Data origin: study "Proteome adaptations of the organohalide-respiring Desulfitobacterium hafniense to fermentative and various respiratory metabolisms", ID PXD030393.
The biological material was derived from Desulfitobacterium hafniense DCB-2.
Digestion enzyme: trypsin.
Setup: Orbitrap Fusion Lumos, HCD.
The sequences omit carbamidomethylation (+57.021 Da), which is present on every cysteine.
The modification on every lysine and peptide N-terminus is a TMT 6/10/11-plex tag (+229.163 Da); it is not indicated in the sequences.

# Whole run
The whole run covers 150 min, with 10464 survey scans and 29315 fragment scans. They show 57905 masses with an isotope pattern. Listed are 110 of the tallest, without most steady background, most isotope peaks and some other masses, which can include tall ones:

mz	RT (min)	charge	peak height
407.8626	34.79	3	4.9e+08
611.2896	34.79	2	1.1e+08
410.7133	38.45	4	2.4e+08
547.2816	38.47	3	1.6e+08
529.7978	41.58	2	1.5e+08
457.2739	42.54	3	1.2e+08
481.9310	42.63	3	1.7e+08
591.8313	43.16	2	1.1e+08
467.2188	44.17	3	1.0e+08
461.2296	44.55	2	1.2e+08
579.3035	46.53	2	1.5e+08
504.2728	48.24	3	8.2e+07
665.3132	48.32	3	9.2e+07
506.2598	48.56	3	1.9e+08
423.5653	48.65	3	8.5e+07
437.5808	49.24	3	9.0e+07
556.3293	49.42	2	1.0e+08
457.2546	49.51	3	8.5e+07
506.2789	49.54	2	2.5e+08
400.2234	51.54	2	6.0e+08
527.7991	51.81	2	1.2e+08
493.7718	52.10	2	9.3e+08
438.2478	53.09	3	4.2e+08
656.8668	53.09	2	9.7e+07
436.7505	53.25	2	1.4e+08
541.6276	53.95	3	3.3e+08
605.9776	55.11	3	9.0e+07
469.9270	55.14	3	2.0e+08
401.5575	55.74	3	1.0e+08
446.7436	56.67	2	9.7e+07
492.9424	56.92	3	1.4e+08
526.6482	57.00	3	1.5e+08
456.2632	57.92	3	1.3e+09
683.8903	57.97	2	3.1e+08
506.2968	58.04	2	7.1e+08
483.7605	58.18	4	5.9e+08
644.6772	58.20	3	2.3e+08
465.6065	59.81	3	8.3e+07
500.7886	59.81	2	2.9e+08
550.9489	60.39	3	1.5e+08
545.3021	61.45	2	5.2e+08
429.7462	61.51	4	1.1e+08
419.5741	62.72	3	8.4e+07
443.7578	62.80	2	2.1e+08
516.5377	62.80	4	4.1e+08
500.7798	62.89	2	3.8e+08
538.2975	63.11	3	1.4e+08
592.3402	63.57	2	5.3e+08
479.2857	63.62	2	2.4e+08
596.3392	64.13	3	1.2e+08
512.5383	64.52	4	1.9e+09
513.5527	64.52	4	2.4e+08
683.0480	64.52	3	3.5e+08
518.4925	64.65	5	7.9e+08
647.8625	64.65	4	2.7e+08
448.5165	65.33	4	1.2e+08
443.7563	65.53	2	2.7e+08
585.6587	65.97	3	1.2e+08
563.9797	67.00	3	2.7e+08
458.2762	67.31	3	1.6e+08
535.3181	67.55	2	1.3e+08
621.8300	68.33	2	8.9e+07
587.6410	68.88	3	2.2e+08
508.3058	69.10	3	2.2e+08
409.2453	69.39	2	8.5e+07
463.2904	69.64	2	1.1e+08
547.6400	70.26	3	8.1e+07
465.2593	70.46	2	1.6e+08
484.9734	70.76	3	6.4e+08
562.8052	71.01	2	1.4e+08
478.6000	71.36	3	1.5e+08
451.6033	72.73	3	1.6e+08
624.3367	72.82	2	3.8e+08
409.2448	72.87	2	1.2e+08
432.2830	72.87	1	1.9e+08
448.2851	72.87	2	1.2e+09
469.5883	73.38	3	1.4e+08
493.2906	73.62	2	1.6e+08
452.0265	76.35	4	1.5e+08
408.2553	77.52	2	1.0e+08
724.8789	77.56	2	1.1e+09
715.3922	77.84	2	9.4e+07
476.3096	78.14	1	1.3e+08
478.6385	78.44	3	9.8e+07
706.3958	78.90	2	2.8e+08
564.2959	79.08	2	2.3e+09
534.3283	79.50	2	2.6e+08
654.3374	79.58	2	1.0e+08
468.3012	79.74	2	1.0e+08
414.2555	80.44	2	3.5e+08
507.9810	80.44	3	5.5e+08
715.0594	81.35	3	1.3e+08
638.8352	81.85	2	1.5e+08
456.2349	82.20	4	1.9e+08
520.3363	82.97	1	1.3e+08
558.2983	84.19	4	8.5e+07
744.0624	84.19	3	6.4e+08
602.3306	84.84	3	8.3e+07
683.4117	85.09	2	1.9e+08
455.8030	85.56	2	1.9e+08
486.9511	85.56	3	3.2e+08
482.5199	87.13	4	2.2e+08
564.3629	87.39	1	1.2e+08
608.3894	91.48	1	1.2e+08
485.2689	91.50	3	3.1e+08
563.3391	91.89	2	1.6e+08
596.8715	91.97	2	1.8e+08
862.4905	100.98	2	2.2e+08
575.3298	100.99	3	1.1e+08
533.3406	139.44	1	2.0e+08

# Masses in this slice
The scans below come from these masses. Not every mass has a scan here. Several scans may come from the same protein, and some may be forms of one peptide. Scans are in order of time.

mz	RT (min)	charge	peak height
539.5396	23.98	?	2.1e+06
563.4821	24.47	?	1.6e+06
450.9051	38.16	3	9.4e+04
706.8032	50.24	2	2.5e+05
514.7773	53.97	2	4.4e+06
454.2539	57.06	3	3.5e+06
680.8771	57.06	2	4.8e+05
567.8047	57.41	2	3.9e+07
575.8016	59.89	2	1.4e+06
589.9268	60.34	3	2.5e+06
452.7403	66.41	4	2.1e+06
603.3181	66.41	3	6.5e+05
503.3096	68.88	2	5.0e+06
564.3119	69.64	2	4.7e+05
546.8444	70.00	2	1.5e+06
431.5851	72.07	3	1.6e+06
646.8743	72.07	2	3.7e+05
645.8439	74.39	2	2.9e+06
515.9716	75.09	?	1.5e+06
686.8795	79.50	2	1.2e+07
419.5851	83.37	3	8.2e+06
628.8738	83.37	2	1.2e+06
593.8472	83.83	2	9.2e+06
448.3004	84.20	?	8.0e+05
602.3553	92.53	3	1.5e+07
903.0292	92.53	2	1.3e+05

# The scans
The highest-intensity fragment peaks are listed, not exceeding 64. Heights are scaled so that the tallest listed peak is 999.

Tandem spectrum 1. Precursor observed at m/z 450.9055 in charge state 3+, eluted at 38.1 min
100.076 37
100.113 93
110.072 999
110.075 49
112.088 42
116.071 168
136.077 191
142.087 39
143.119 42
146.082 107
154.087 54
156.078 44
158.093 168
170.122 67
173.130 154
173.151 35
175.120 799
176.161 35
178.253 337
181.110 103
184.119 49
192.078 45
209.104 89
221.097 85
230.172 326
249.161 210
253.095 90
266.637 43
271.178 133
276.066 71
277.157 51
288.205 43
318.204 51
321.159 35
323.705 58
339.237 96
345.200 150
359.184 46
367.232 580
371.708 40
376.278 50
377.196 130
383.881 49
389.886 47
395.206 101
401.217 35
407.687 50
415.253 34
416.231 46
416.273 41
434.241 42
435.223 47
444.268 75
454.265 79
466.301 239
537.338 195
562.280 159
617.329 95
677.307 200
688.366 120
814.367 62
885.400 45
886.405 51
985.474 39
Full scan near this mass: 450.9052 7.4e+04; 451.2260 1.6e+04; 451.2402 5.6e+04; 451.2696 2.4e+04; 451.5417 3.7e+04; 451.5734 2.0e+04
Fragment matches:
ion	m/z
y1 +R	175.120
y2 +L	288.205
y4 +CN	562.280
y5 +D	677.307
y6 +H	814.367
y6²⁺	407.687
y7 +A	885.400
b1 +H	367.232
b1²⁺	184.119
b2 +V	466.301
b3 +A	537.338
y1-NH3	158.093
y2-NH3	271.178
a1	339.237
int. AH-CO	181.110
int. AH	209.104
int. HD	253.095
int. DC	276.066
imm. H	110.072
imm. R-NH3	112.088
cleaved tag	230.172
y7+i	886.405
Peptide matches:
#1 HVAHDCNLR	confident

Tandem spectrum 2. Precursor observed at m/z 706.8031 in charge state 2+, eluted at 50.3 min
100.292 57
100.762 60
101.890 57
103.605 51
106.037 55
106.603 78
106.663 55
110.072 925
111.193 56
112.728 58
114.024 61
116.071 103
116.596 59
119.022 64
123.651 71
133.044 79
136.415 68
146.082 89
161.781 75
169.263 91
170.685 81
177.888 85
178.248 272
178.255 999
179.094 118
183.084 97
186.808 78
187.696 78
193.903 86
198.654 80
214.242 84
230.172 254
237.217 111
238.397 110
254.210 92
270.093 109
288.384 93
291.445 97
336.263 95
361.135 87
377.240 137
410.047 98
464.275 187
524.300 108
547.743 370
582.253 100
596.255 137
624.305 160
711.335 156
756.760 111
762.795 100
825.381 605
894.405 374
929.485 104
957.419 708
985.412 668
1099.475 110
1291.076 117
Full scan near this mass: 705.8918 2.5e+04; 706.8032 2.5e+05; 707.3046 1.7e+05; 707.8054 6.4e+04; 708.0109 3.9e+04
Fragment matches:
ion	m/z
b1 +F	377.240
b2 +S	464.275
b3 +C	624.305
b4 +S	711.335
b6 +GG	825.381
b7 +C	985.412
b9-H2O²⁺	596.255
a7	957.419
imm. H	110.072
imm. C(cam)	133.044
cleaved tag	230.172
Peptide matches:
#1 FSCSGGCHSAN	confident

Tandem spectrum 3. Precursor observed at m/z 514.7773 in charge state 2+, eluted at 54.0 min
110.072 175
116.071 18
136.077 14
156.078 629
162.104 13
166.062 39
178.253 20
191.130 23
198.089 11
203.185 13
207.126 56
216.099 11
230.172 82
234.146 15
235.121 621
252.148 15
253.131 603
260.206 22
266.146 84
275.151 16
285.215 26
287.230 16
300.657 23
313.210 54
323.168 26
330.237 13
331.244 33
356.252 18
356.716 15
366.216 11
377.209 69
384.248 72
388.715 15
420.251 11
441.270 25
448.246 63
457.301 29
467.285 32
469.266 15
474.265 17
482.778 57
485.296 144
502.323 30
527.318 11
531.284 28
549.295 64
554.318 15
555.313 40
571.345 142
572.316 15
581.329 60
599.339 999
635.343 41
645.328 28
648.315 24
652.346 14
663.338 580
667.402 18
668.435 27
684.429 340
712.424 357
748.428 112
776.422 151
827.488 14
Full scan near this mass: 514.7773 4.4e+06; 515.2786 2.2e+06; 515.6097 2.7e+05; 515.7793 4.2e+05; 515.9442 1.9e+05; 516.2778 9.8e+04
Fragment matches:
ion	m/z
y1 +H	156.078
y2 +P	253.131
y3 +L	366.216
y6 +ATN	652.346
b1 +M(ox)	377.209
b2 +A	448.246
b3 +T	549.295
b4 +N	663.338
b5 +L	776.422
y2-H2O	235.121
b2-CH4SO	384.248
b3-CH4SO	485.296
b3-H2O	531.284
b4-CH4SO	599.339
b4-H2O	645.328
b5-CH4SO	712.424
a2	420.251
a4	635.343
a5	748.428
precursor-CH4SO²⁺	482.778
imm. H	110.072
cleaved tag	230.172
Peptide matches:
#1 M(ox)ATNLPH	confident

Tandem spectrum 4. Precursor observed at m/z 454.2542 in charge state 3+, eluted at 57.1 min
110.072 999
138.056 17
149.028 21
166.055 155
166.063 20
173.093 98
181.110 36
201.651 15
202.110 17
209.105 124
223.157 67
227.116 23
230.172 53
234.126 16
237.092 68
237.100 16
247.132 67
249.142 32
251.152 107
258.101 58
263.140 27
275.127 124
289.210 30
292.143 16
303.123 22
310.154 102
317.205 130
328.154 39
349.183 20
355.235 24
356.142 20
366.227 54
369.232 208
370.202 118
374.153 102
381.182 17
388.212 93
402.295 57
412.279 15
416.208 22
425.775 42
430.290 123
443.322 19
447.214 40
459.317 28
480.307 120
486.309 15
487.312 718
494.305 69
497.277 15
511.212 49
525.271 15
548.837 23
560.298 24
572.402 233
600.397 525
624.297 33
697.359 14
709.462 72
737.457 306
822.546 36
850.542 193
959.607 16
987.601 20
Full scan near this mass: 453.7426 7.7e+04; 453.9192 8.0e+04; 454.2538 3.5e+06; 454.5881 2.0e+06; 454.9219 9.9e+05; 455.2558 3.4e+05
Fragment matches:
ion	m/z
y1 +M(ox)	166.055
y2 +A	237.092
y3 +H	374.153
y4 +H	511.212
y5 +L	624.297
y6²⁺ +H	381.182
b1 +S	317.205
b2 +I	430.290
b3 +G	487.312
b4 +I	600.397
b5 +H	737.457
b5²⁺	369.232
b6 +L	850.542
b6²⁺	425.775
b7 +H	987.601
b7²⁺	494.305
y2-CH4SO	173.093
y3-CH4SO	310.154
y3-H2O	356.142
y4-CH4SO	447.214
y5-CH4SO	560.298
y6-CH4SO	697.359
y6-CH4SO²⁺	349.183
b2-H2O	412.279
a1	289.210
a2	402.295
a3	459.317
a4	572.402
a5	709.462
a6	822.546
a7	959.607
int. HA-CO	181.110
int. HA	209.105
int. IH-CO	223.157
int. HH-CO	247.132
int. IH	251.152
int. HH	275.127
int. HLH	388.212
int. HLHH	525.271
imm. H	110.072
cleaved tag	230.172
Peptide matches:
#1 SIGIHLHHAM(ox)	confident

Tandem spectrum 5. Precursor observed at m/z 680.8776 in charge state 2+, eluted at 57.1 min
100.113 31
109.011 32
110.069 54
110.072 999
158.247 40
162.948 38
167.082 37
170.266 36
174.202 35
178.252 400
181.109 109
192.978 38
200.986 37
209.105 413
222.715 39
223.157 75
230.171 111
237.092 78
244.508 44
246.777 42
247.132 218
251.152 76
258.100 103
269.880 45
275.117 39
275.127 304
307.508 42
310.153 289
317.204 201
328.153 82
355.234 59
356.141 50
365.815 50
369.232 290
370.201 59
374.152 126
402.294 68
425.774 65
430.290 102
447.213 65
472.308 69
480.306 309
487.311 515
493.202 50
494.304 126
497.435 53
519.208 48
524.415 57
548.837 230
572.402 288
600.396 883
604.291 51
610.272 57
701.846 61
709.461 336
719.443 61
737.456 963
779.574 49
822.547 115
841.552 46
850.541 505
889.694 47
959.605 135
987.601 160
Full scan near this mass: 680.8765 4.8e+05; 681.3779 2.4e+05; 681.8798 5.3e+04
The same neutral mass as scan 4, at another charge and at about the same time. Recurring here: that scan's b5, b5²⁺, b6, b6²⁺, b7, b7²⁺, y2 and y3.
Fragment matches:
ion	m/z
y2 +AM(ox)	237.092
y3 +H	374.152
b1 +S	317.204
b2 +I	430.290
b3 +G	487.311
b4 +I	600.396
b5 +H	737.456
b5²⁺	369.232
b6 +L	850.541
b6²⁺	425.774
b7 +H	987.601
b7²⁺	494.304
y3-CH4SO	310.153
y3-H2O	356.141
y4-CH4SO	447.213
y4-H2O	493.202
b5-H2O	719.443
a2	402.294
a4	572.402
a5	709.461
a6	822.547
a7	959.605
int. HA-CO	181.109
int. HA	209.105
int. IH-CO	223.157
int. HH-CO	247.132
int. IH	251.152
int. HH	275.127
imm. H	110.072
cleaved tag	230.171
Peptide matches:
#1 SIGIHLHHAM(ox)	leaning
#2 SIGIHLHH(ox)AM	doubtful
Positional isomers that this scan does not fully resolve.

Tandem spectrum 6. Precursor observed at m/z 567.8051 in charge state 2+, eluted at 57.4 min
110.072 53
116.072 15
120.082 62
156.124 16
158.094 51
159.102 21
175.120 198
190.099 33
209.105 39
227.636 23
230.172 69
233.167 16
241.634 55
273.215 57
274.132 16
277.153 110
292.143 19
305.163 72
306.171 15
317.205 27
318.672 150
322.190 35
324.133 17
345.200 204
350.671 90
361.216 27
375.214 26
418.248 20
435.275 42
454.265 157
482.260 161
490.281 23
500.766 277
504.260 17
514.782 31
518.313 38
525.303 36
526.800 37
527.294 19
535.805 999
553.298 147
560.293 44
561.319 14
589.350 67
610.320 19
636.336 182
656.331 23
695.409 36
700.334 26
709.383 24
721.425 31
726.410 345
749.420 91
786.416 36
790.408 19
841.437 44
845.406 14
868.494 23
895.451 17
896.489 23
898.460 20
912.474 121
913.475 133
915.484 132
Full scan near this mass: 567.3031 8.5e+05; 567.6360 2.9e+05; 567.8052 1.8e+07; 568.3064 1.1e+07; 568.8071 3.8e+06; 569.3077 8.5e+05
Fragment matches:
ion	m/z
y1 +R	175.120
y2 +F	322.190
y3 +L	435.275
y6 +HAM(ox)	790.408
b1 +D	345.200
b2 +H	482.260
b3 +A	553.298
b4 +M(ox)	700.334
b4²⁺	350.671
y1-NH3	158.094
y2-NH3	305.163
y3-NH3	418.248
y4-CH4SO	518.313
y5-CH4SO	589.350
y6-CH4SO	726.410
b4-CH4SO	636.336
b5-CH4SO	749.420
b6-CH4SO	896.489
a1	317.205
a2	454.265
a3	525.303
precursor-CH4SO²⁺	535.805
imm. H	110.072
imm. F	120.082
cleaved tag	230.172
Peptide matches:
#1 DHAM(ox)LFR	confident

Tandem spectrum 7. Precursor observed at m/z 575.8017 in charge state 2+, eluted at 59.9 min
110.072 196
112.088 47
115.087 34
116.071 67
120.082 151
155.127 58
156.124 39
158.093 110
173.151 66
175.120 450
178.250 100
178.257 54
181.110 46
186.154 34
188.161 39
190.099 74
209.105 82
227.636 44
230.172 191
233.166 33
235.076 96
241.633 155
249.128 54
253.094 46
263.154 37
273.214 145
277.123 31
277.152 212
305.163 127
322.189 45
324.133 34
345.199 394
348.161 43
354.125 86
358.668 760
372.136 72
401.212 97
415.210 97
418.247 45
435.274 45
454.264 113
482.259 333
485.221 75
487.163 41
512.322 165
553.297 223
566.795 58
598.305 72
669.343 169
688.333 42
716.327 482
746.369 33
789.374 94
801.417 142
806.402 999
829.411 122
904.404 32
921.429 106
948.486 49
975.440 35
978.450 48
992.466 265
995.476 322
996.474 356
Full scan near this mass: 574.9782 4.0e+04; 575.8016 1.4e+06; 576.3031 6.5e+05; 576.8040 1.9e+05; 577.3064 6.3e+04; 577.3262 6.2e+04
Compared with scan 6, the neutral mass is about 15.99 Da heavier. The peaks in common include that scan's b1, b2, b3, y1, y2 and y3. Moved by the same mass, divided by the ion's charge: that scan's b4 to 716.327, b4²⁺ to 358.668, y6 to 806.402.
Fragment matches:
ion	m/z
y1 +R	175.120
y2 +F	322.189
y3 +L	435.274
y4 +M(diox)	598.305
y5 +A	669.343
y6 +H	806.402
b1 +D	345.199
b2 +H	482.259
b3 +A	553.297
b4 +M(diox)	716.327
b4²⁺	358.668
b5 +L	829.411
b5²⁺	415.210
y1-NH3	158.093
y2-NH3	305.163
y3-NH3	418.247
y6-NH3	789.374
a2	454.264
a4	688.333
a5	801.417
precursor-H2O²⁺	566.795
int. HA-CO	181.110
int. HA	209.105
int. AM(diox)	235.076
int. M(diox)L-CO	249.128
int. M(diox)L	277.123
int. AM(diox)L	348.161
int. HAM(diox)	372.136
int. HAM(diox)L	485.221
imm. H	110.072
imm. R-NH3	112.088
imm. F	120.082
cleaved tag	230.172
Peptide matches:
#1 DHAM(diox)LFR	fairly confident

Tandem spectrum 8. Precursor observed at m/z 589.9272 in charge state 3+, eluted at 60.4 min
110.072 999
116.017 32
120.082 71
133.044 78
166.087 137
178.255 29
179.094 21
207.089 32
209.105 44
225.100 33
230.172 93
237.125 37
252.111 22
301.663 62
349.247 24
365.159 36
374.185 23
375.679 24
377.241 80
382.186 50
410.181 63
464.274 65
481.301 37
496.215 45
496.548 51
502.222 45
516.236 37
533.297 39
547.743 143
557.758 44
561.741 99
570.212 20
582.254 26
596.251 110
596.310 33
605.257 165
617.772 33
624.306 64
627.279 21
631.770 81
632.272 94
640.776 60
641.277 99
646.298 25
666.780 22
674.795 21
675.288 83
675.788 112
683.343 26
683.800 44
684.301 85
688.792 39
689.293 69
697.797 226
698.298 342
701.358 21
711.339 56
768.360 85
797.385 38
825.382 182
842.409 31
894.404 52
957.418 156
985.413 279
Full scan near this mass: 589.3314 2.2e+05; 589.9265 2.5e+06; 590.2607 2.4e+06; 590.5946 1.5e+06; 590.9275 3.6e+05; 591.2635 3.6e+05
Against scan 2, this peptide measures about 355.17 Da heavier. Shared peaks include that scan's b1, b2, b3, b4, b6 and b7.
Fragment matches:
ion	m/z
y1 +F	166.087
y2 +A	237.125
y3 +H	374.185
y6 +SAN	646.298
b1 +F	377.241
b2 +S	464.274
b3 +C	624.306
b4 +S	711.339
b5 +G	768.360
b6 +G	825.382
b7 +C	985.413
b8²⁺ +H	561.741
b9²⁺ +S	605.257
b10²⁺ +A	640.776
b11²⁺ +N	697.797
b9-H2O²⁺	596.251
b10-H2O²⁺	631.770
b11-H2O²⁺	688.792
a1	349.247
a3	596.310
a4	683.343
a6	797.385
a7	957.418
int. HS-H2O	207.089
int. HA	209.105
int. HS	225.100
int. NH	252.111
int. HSAN	410.181
imm. H	110.072
imm. F	120.082
imm. C(cam)	133.044
cleaved tag	230.172
b10-H2O²⁺+i	632.272
b11²⁺+i	698.298
Peptide matches:
#1 FSCSGGCHSANHAF	confident

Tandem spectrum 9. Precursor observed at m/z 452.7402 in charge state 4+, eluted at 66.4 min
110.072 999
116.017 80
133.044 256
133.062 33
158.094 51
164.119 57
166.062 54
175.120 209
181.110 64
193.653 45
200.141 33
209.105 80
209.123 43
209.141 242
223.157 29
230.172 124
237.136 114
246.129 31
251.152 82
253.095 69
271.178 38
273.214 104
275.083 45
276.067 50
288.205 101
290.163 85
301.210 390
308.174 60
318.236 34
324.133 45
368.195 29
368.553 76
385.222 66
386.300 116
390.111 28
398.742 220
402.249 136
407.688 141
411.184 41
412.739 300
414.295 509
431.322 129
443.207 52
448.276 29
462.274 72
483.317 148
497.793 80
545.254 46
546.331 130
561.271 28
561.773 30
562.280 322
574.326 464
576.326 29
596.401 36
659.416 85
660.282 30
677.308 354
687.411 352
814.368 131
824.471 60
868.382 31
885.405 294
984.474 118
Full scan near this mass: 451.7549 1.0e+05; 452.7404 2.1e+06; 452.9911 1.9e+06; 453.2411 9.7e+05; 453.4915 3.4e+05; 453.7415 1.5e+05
Relative to scan 1, this peptide measures about 457.24 Da heavier. Recurring here: that scan's y1, y2, y4, y5, y6, y6²⁺ and y7. Shifted by that mass, divided by the ion's charge: scan 1's b1 to 824.471 (b5 here), b1²⁺ to 412.739 (b5²⁺ here).
Fragment matches:
ion	m/z
y1 +R	175.120
y2 +L	288.205
y3 +N	402.249
y4 +C	562.280
y5 +D	677.308
y6 +H	814.368
y6²⁺	407.688
y7 +A	885.405
y7²⁺	443.207
y8 +V	984.474
y9²⁺ +H	561.271
b1 +A	301.210
b2 +I	414.295
b3 +C	574.326
b4 +L	687.411
b5 +H	824.471
b5²⁺	412.739
b6²⁺ +V	462.274
b7²⁺ +A	497.793
y1-NH3	158.094
y2-NH3	271.178
y3-NH3	385.222
y4-NH3	545.254
y5-NH3	660.282
y7-NH3	868.382
a1	273.214
a2	386.300
a3	546.331
a4	659.416
int. AH-CO	181.110
int. AH	209.105
int. HV-CO	209.141
int. LH-CO	223.157
int. HV	237.136
int. LH	251.152
int. HD	253.095
int. CN	275.083
int. DC	276.067
int. HVA	308.174
int. AHD	324.133
int. DCN	390.111
int. CLH	411.184
imm. H	110.072
imm. C(cam)	133.044
cleaved tag	230.172
y9²⁺+i	561.773
Peptide matches:
#1 AICLHVAHDCNLR	confident

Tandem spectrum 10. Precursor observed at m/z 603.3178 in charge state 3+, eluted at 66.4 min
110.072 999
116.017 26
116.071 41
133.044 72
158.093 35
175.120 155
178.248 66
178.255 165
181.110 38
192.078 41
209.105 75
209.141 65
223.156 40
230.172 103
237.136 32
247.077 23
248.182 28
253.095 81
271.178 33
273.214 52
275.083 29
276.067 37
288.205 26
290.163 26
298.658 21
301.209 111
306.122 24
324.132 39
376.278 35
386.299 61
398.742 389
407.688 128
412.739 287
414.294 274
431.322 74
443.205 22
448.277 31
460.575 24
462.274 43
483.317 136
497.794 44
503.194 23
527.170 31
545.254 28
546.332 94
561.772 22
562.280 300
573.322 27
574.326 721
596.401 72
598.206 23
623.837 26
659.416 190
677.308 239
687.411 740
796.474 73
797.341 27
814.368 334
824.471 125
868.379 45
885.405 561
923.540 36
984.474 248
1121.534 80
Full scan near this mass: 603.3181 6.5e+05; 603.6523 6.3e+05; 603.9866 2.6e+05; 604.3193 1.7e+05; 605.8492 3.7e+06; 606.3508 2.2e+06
Same neutral mass as scan 9, at another charge and at about the same time. Recurring here: scan 9's y2, y4, y5, y6, y6²⁺, y7, y7²⁺ and y8.
Fragment matches:
ion	m/z
y1 +R	175.120
y2 +L	288.205
y4 +CN	562.280
y5 +D	677.308
y6 +H	814.368
y6²⁺	407.688
y7 +A	885.405
y7²⁺	443.205
y8 +V	984.474
y9 +H	1121.534
b1 +A	301.209
b2 +I	414.294
b3 +C	574.326
b4 +L	687.411
b5 +H	824.471
b5²⁺	412.739
b6 +V	923.540
b6²⁺	462.274
b7²⁺ +A	497.794
b9²⁺ +HD	623.837
y1-NH3	158.093
y2-NH3	271.178
y4-NH3	545.254
y6-NH3	797.341
y7-NH3	868.379
a1	273.214
a2	386.299
a3	546.332
a4	659.416
a5	796.474
int. AH-CO	181.110
int. AH	209.105
int. HV-CO	209.141
int. HV	237.136
int. HD	253.095
int. CN	275.083
int. DC	276.067
int. AHD	324.132
int. DCNL	503.194
int. HDCN	527.170
imm. H	110.072
imm. C(cam)	133.044
cleaved tag	230.172
Peptide matches:
#1 AICLHVAHDCNLR	confident

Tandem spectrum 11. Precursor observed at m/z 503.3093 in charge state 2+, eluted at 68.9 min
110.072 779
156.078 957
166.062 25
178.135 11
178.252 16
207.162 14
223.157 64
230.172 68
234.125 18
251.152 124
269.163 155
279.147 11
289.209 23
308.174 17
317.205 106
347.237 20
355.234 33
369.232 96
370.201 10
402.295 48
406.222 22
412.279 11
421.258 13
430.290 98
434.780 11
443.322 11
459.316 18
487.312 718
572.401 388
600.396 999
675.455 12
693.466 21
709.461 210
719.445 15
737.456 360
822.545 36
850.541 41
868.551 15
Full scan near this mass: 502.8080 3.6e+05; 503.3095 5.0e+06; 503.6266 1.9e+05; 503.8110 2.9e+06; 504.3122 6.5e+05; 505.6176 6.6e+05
Against scan 4, the neutral mass is about 355.14 Da lighter. Recurring here: scan 4's b1, b2, b3, b4, b5, b5²⁺ and b6. Shifted by that mass: scan 4's y4 to 156.078 (y1 here), y5 to 269.163 (y2 here).
Fragment matches:
ion	m/z
y1 +H	156.078
y2 +L	269.163
y3 +H	406.222
b1 +S	317.205
b2 +I	430.290
b3 +G	487.312
b4 +I	600.396
b5 +H	737.456
b5²⁺	369.232
b6 +L	850.541
y2-H2O	251.152
b2-H2O	412.279
b5-H2O	719.445
a1	289.209
a2	402.295
a3	459.316
a4	572.401
a5	709.461
a6	822.545
int. GIH	308.174
int. IGIH	421.258
imm. H	110.072
cleaved tag	230.172
Peptide matches:
#1 SIGIHLH	confident

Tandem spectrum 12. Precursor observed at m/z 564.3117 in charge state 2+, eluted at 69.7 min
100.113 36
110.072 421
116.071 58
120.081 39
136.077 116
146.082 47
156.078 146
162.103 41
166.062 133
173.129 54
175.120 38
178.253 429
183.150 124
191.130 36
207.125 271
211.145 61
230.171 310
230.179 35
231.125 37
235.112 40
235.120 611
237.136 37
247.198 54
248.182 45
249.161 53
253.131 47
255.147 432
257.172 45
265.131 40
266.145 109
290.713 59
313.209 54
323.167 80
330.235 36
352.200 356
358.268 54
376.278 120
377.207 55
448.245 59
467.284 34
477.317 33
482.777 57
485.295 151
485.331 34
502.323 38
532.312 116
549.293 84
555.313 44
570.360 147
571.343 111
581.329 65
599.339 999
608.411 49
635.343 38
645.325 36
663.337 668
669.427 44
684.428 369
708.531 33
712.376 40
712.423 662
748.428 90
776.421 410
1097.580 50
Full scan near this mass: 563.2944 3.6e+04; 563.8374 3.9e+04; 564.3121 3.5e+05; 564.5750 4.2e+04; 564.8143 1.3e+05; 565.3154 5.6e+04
Relative to scan 3, the neutral mass is about 99.07 Da heavier. Recurring here: that scan's b1, b2, b3, b4 and b5. Moved by the same mass: that scan's y1 to 255.147 (y2 here), y2 to 352.200 (y3 here).
Fragment matches:
ion	m/z
y2 +HV	255.147
y3 +P	352.200
b1 +M(ox)	377.207
b2 +A	448.245
b3 +T	549.293
b4 +N	663.337
b5 +L	776.421
y2-H2O	237.136
b3-CH4SO	485.295
b4-CH4SO	599.339
b4-H2O	645.325
b5-CH4SO	712.423
a4	635.343
a5	748.428
precursor-CH4SO²⁺	532.312
imm. H	110.072
cleaved tag	230.171
Peptide matches:
#1 M(ox)ATNLPHV	confident

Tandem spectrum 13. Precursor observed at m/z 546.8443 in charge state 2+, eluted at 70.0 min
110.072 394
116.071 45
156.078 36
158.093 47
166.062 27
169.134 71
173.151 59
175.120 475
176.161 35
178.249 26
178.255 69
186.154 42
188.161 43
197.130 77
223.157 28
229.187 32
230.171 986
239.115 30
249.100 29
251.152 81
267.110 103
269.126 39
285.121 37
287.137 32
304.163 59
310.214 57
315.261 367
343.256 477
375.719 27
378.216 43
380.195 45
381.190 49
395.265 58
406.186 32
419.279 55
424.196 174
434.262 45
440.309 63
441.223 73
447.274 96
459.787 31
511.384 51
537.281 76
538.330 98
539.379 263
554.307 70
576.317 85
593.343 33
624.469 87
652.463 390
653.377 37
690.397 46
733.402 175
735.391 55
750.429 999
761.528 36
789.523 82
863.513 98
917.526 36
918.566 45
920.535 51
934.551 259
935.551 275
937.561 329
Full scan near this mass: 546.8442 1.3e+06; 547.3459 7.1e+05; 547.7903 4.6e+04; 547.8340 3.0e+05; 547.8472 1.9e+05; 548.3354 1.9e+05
Fragment matches:
ion	m/z
y1 +R	175.120
y2 +E	304.163
y3 +H	441.223
y4 +L	554.307
y5 +V	653.377
y6 +P	750.429
y6²⁺	375.719
b1 +L	343.256
b2 +P	440.309
b3 +V	539.379
b4 +L	652.463
b5 +H	789.523
b5²⁺	395.265
b6 +E	918.566
b6²⁺	459.787
y1-NH3	158.093
y2-NH3	287.137
y3-NH3	424.196
y4-NH3	537.281
y6-NH3	733.402
a1	315.261
a3	511.384
a4	624.469
a5	761.528
precursor-NH3²⁺	538.330
int. PV-CO	169.134
int. PV	197.130
int. LH-CO	223.157
int. HE-CO	239.115
int. HE-H2O	249.100
int. LH	251.152
int. HE	267.110
int. PVL	310.214
int. LHE	380.195
int. PVLH	447.274
int. PVLHE	576.317
imm. H	110.072
cleaved tag	230.171
Peptide matches:
#1 LPVLHER	confident

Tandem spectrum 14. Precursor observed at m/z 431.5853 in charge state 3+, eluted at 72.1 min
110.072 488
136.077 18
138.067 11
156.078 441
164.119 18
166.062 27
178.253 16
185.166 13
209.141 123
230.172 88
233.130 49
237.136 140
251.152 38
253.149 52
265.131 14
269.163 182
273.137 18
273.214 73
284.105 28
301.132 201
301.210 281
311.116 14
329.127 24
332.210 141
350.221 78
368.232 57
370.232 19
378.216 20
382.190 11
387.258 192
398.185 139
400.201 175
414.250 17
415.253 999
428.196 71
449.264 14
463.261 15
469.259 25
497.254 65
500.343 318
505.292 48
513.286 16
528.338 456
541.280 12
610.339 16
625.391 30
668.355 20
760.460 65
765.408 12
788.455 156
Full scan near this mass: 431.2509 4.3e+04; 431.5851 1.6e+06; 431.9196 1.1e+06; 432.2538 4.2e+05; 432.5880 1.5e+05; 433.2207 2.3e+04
Fragment matches:
ion	m/z
y1 +H	156.078
y2 +I	269.163
y3 +V	368.232
y4 +H	505.292
y4²⁺	253.149
y5 +Y	668.355
y6 +P	765.408
b1 +A	301.210
b2 +N	415.253
b3 +L	528.338
b4 +P	625.391
b5 +Y	788.455
b6²⁺ +H	463.261
y1-H2O	138.067
y2-H2O	251.152
y3-H2O	350.221
a1	273.214
a2	387.258
a3	500.343
a5	760.460
int. HV-CO	209.141
int. HV	237.136
int. YH-CO	273.137
int. YH	301.132
int. PYH	398.185
int. YHV	400.201
int. PYHV	497.254
int. YHVI	513.286
int. PYHVI	610.339
imm. H	110.072
imm. Y	136.077
cleaved tag	230.172
Peptide matches:
#1 ANLPYHVIH	confident

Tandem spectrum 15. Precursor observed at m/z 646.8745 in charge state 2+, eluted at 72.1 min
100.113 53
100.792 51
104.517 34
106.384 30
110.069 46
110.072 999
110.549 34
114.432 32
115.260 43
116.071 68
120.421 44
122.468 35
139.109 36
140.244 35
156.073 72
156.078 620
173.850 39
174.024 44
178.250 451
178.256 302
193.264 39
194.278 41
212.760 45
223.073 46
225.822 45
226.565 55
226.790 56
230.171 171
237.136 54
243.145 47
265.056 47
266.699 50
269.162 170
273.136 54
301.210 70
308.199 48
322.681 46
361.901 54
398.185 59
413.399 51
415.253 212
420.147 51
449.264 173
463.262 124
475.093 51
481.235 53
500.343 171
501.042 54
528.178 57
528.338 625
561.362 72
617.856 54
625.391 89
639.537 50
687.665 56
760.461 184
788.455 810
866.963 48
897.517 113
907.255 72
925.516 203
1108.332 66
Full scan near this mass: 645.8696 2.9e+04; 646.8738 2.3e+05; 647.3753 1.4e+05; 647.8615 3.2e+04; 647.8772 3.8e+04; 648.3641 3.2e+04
The same neutral mass as scan 14, at another charge and at about the same time. Recurring here: that scan's b1, b2, b3, b4, b5, b6²⁺, y1 and y2.
Fragment matches:
ion	m/z
y1 +H	156.078
y2 +I	269.162
b1 +A	301.210
b2 +N	415.253
b3 +L	528.338
b4 +P	625.391
b5 +Y	788.455
b6 +H	925.516
b6²⁺	463.262
a3	500.343
a5	760.461
a6	897.517
int. HV	237.136
int. PYH	398.185
imm. H	110.072
cleaved tag	230.171
Peptide matches:
#1 ANLPYHVIH	confident

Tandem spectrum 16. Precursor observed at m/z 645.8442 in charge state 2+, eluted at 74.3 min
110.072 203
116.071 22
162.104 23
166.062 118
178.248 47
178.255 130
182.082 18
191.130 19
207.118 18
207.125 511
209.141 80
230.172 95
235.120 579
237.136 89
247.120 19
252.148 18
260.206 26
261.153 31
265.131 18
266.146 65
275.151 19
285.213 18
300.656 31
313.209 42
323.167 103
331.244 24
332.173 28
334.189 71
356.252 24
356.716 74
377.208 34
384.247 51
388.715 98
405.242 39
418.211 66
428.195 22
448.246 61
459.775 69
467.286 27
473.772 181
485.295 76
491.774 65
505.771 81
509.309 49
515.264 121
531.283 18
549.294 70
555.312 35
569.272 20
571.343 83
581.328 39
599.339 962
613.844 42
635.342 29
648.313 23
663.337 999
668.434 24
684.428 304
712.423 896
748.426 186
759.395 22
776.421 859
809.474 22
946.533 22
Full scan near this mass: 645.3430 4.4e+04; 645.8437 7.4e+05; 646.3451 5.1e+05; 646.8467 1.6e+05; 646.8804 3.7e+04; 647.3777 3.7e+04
Relative to scan 12, this peptide measures about 163.07 Da heavier. The peaks in common include scan 12's b1, b2, b3, b4 and b5. Shifted by that mass: scan 12's y2 to 418.211 (y3 here), y3 to 515.264 (y4 here).
Fragment matches:
ion	m/z
y1 +Y	182.082
y3 +HV	418.211
y4 +P	515.264
b1 +M(ox)	377.208
b2 +A	448.246
b3 +T	549.294
b4 +N	663.337
b5 +L	776.421
b7²⁺ +PH	505.771
b2-CH4SO	384.247
b3-CH4SO	485.295
b3-H2O	531.283
b4-CH4SO	599.339
b5-CH4SO	712.423
b5-NH3	759.395
b6-CH4SO	809.474
b7-CH4SO	946.533
a4	635.342
a5	748.426
precursor-CH4SO²⁺	613.844
int. PHV	334.189
imm. H	110.072
cleaved tag	230.172
Peptide matches:
#1 M(ox)ATNLPHVY	confident

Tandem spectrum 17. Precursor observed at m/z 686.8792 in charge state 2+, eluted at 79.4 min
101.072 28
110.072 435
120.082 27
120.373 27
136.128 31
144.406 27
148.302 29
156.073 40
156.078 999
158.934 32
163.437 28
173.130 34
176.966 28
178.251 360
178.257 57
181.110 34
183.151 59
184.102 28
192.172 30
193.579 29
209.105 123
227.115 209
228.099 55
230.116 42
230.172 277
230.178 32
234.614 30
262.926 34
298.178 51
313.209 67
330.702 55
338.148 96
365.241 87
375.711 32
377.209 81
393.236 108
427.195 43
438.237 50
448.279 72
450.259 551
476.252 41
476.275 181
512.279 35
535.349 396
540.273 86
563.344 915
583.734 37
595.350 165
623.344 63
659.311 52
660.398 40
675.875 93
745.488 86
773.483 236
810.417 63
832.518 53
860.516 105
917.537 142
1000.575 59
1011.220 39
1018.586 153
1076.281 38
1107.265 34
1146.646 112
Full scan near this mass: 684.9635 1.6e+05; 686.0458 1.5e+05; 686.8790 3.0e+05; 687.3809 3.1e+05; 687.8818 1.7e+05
Fragment matches:
ion	m/z
y1 +H	156.078
y2 +A	227.115
y8	810.417
b1 +Y	393.236
b2 +G	450.259
b3 +I	563.344
b4 +P	660.398
b5 +L	773.483
b6 +S	860.516
b7 +G	917.537
b8 +T	1018.586
b9 +Q	1146.646
y2-H2O	209.105
y3-NH3	338.148
b8-H2O	1000.575
a1	365.241
a3	535.349
a5	745.488
a6	832.518
int. TQ	230.116
int. PLS	298.178
imm. Q	101.072
imm. H	110.072
cleaved tag	230.172
Peptide matches:
#1 YGIPLSGTQAH	confident

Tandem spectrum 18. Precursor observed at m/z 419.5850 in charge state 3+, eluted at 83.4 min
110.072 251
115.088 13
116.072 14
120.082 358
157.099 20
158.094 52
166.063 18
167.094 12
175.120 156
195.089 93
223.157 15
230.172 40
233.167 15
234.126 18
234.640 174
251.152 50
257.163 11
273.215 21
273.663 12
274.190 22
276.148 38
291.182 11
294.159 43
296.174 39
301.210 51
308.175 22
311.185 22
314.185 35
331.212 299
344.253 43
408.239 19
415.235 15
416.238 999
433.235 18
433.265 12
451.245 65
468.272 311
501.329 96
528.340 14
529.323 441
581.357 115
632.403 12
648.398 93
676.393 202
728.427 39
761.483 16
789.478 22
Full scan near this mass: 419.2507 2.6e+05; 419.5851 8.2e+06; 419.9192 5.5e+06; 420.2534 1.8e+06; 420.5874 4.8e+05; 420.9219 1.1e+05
Fragment matches:
ion	m/z
y1 +R	175.120
y2 +V	274.190
y3 +G	331.212
y4 +H	468.272
y4²⁺	234.640
y5 +L	581.357
y5²⁺	291.182
y6 +F	728.427
b1 +A	301.210
b2 +D	416.238
b3 +I	529.323
b4 +F	676.393
b5 +L	789.478
y1-NH3	158.094
y2-NH3	257.163
y3-NH3	314.185
y4-NH3	451.245
a1	273.215
a3	501.329
a4	648.398
a5	761.483
int. GV	157.099
int. HG-CO	167.094
int. HG	195.089
int. LH-CO	223.157
int. LH	251.152
int. HGV	294.159
int. LHG	308.175
imm. H	110.072
imm. F	120.082
cleaved tag	230.172
Peptide matches:
#1 ADIFLHGVR	confident

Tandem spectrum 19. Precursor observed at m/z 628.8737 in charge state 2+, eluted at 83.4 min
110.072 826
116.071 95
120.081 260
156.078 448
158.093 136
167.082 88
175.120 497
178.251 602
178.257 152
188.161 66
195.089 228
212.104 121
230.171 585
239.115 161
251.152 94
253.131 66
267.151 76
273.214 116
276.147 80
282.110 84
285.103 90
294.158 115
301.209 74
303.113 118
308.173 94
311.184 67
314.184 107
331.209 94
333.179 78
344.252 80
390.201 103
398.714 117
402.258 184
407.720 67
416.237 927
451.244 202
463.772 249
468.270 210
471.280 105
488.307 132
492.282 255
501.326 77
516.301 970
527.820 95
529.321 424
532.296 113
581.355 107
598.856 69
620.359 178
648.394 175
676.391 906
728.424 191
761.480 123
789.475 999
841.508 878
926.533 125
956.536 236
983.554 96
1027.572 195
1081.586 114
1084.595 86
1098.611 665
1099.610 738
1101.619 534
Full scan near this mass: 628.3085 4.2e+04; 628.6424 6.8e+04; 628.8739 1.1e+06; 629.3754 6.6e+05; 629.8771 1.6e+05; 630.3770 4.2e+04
The same neutral mass as scan 18, at another charge and at about the same time. Shared peaks include that scan's b3, b4, b5, y1, y3, y4, y5 and y6.
Fragment matches:
ion	m/z
y1 +R	175.120
y3 +GV	331.209
y4 +H	468.270
y5 +L	581.355
y6 +F	728.424
y7 +I	841.508
y8 +D	956.536
b1 +A	301.209
b2 +D	416.237
b3 +I	529.321
b4 +F	676.391
b5 +L	789.475
b6 +H	926.533
b6²⁺	463.772
b7 +G	983.554
b7²⁺	492.282
y1-NH3	158.093
y3-NH3	314.184
y4-NH3	451.244
a1	273.214
a3	501.326
a4	648.394
a5	761.480
precursor-NH3²⁺	620.359
int. HG	195.089
int. LH	251.152
int. HGV	294.158
int. LHG	308.173
imm. H	110.072
imm. F	120.081
cleaved tag	230.171
Peptide matches:
#1 ADIFLHGVR	confident

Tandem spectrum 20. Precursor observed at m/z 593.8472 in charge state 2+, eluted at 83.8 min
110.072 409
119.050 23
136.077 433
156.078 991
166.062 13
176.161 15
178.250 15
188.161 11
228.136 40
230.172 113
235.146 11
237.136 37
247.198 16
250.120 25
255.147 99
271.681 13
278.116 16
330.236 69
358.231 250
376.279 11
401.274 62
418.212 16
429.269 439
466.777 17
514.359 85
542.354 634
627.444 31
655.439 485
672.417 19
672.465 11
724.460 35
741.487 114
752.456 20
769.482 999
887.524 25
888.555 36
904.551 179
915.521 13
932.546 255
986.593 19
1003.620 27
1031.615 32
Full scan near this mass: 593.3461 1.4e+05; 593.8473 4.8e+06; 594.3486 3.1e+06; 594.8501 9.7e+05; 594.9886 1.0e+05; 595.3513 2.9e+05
Fragment matches:
ion	m/z
y1 +H	156.078
y2 +V	255.147
y3 +Y	418.212
b1 +Q	358.231
b2 +A	429.269
b3 +L	542.354
b4 +L	655.439
b5 +N	769.482
b6 +Y	932.546
b7 +V	1031.615
y2-H2O	237.136
b5-NH3	752.456
b6-NH3	915.521
a1	330.236
a2	401.274
a3	514.359
a4	627.444
a5	741.487
a6	904.551
a7	1003.620
int. LN	228.136
int. NY-CO	250.120
int. NY	278.116
imm. H	110.072
imm. Y	136.077
cleaved tag	230.172
Peptide matches:
#1 QALLNYVH	confident

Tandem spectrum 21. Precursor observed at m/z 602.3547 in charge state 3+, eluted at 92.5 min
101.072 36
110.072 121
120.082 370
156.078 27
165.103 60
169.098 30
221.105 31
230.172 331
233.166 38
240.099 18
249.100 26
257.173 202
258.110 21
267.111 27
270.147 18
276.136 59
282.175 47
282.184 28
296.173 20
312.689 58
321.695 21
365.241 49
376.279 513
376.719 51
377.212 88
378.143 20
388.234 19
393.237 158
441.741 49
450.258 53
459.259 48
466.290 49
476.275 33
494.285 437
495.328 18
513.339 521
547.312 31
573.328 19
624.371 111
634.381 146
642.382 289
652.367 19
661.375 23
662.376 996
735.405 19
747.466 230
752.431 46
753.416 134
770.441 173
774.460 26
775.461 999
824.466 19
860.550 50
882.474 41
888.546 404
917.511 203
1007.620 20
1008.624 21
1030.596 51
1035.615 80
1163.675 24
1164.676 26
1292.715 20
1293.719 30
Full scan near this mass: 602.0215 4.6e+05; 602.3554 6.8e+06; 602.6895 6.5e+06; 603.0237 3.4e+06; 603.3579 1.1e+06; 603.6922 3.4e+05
Fragment matches:
ion	m/z
y1 +K	376.279
y2 +H	513.339
y2²⁺	257.173
y3 +E	642.382
y3²⁺	321.695
y4 +Q	770.441
y5 +F	917.511
y5²⁺	459.259
y6 +L	1030.596
b1 +Y	393.237
b2 +T	494.285
b4 +PA	662.376
b5 +L	775.461
b6 +L	888.546
b7 +F	1035.615
b8 +Q	1163.675
b9 +E	1292.715
y2-H2O	495.328
y3-H2O	624.371
y3-H2O²⁺	312.689
y4-H2O	752.431
y4-NH3	753.416
y4-H2O²⁺	376.719
y4-NH3²⁺	377.212
y5-H2O²⁺	450.258
b2-H2O	476.275
b3-H2O	573.328
a1	365.241
a2	466.290
a4	634.381
a5	747.466
a6	860.550
a7	1007.620
int. PA	169.098
int. QE-H2O	240.099
int. EH-H2O	249.100
int. QE	258.110
int. EH	267.111
int. TPA	270.147
int. FQ	276.136
int. PAL	282.184
imm. Q	101.072
imm. H	110.072
imm. F	120.082
cleaved tag	230.172
a7+i	1008.624
b8+i	1164.676
b9+i	1293.719
Peptide matches:
#1 YTPALLFQEHK	confident

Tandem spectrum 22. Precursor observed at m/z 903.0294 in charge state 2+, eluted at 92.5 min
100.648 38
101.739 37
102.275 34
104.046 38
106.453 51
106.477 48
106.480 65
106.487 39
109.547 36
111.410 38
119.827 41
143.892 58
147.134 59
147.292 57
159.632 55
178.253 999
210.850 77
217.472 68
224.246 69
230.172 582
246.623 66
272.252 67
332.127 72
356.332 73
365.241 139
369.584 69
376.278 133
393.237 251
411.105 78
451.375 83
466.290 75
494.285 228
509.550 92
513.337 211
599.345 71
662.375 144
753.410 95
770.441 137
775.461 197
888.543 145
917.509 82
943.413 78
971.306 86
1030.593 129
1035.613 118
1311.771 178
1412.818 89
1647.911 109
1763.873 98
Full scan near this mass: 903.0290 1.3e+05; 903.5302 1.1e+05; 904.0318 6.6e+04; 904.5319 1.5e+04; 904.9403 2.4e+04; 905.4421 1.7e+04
The same neutral mass as scan 21, in a different charge state and at about the same time. The peaks in common include that scan's b5, b6, b7, y1, y2, y4, y5 and y6.
Fragment matches:
ion	m/z
y1 +K	376.278
y2 +H	513.337
y4 +QE	770.441
y5 +F	917.509
y6 +L	1030.593
y9 +PAL	1311.771
y10 +T	1412.818
b1 +Y	393.237
b2 +T	494.285
b4 +PA	662.375
b5 +L	775.461
b6 +L	888.543
b7 +F	1035.613
y4-NH3	753.410
y8-NH3²⁺	599.345
a1	365.241
a2	466.290
cleaved tag	230.172
Peptide matches:
#1 YTPALLFQEHK	confident

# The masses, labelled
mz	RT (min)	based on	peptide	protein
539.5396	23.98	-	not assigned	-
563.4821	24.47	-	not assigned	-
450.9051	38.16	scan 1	HVAHDCNLR	Radical SAM domain protein (B8G0H7)
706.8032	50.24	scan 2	FSCSGGCHSAN	Radical SAM domain protein (B8G0H7)
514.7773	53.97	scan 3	M(ox)ATNLPH	FAD-dependent pyridine nucleotide-disulphide oxidoreductase (B8FP32)
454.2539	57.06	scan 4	SIGIHLHHAM(ox)	Aldehyde oxidase and xanthine dehydrogenase molybdopterin binding (B8G1B6)
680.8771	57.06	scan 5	SIGIHLHHAM(ox) (site uncertain)	Aldehyde oxidase and xanthine dehydrogenase molybdopterin binding (B8G1B6)
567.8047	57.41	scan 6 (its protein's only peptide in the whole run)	DHAM(ox)LFR	Ferritin (B8FST0) (rests on one peptide)
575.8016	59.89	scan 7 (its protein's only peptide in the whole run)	DHAM(diox)LFR	Ferritin (B8FST0) (rests on one peptide)
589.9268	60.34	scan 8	FSCSGGCHSANHAF	Radical SAM domain protein (B8G0H7)
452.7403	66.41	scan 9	AICLHVAHDCNLR	Radical SAM domain protein (B8G0H7)
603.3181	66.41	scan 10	AICLHVAHDCNLR	Radical SAM domain protein (B8G0H7)
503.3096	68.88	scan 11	SIGIHLH	Aldehyde oxidase and xanthine dehydrogenase molybdopterin binding (B8G1B6)
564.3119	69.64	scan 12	M(ox)ATNLPHV	FAD-dependent pyridine nucleotide-disulphide oxidoreductase (B8FP32)
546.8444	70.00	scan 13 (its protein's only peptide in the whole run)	LPVLHER	Stage 0 sporulation protein A homolog (B8FZI3) (rests on one peptide)
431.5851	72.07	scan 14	ANLPYHVIH	FAD-dependent pyridine nucleotide-disulphide oxidoreductase (B8FP32)
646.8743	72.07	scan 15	ANLPYHVIH	FAD-dependent pyridine nucleotide-disulphide oxidoreductase (B8FP32)
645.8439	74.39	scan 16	M(ox)ATNLPHVY	FAD-dependent pyridine nucleotide-disulphide oxidoreductase (B8FP32)
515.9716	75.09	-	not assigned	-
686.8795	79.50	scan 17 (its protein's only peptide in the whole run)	YGIPLSGTQAH	Nicotinate phosphoribosyltransferase (B8FWX4) (rests on one peptide)
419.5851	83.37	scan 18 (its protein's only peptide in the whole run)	ADIFLHGVR	UvrABC system protein A (B8FST5) (rests on one peptide)
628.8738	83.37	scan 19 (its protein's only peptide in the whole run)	ADIFLHGVR	UvrABC system protein A (B8FST5) (rests on one peptide)
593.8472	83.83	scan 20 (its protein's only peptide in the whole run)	QALLNYVH	Transcriptional regulatory protein (B8G181) (rests on one peptide)
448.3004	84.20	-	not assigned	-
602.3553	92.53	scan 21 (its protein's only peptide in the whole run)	YTPALLFQEHK	GntR domain protein (B8FPJ0) (rests on one peptide)
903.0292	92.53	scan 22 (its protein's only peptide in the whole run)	YTPALLFQEHK	GntR domain protein (B8FPJ0) (rests on one peptide)

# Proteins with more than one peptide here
- Scans 1, 2, 8, 9 and 10: 4 peptides of Radical SAM domain protein (Dhaf_4919, B8G0H7). These scans cover residues 112-124 and 433-446 of its 476 residues.
- Scans 3, 12, 14, 15 and 16: 4 peptides of FAD-dependent pyridine nucleotide-disulphide oxidoreductase (Dhaf_1505, B8FP32). These scans cover residues 272-280 and 352-360 of its 581 residues.
- Scans 4, 5 and 11: 2 peptides of Aldehyde oxidase and xanthine dehydrogenase molybdopterin binding (Dhaf_3146, B8G1B6). These scans cover residues 390-399 of its 910 residues.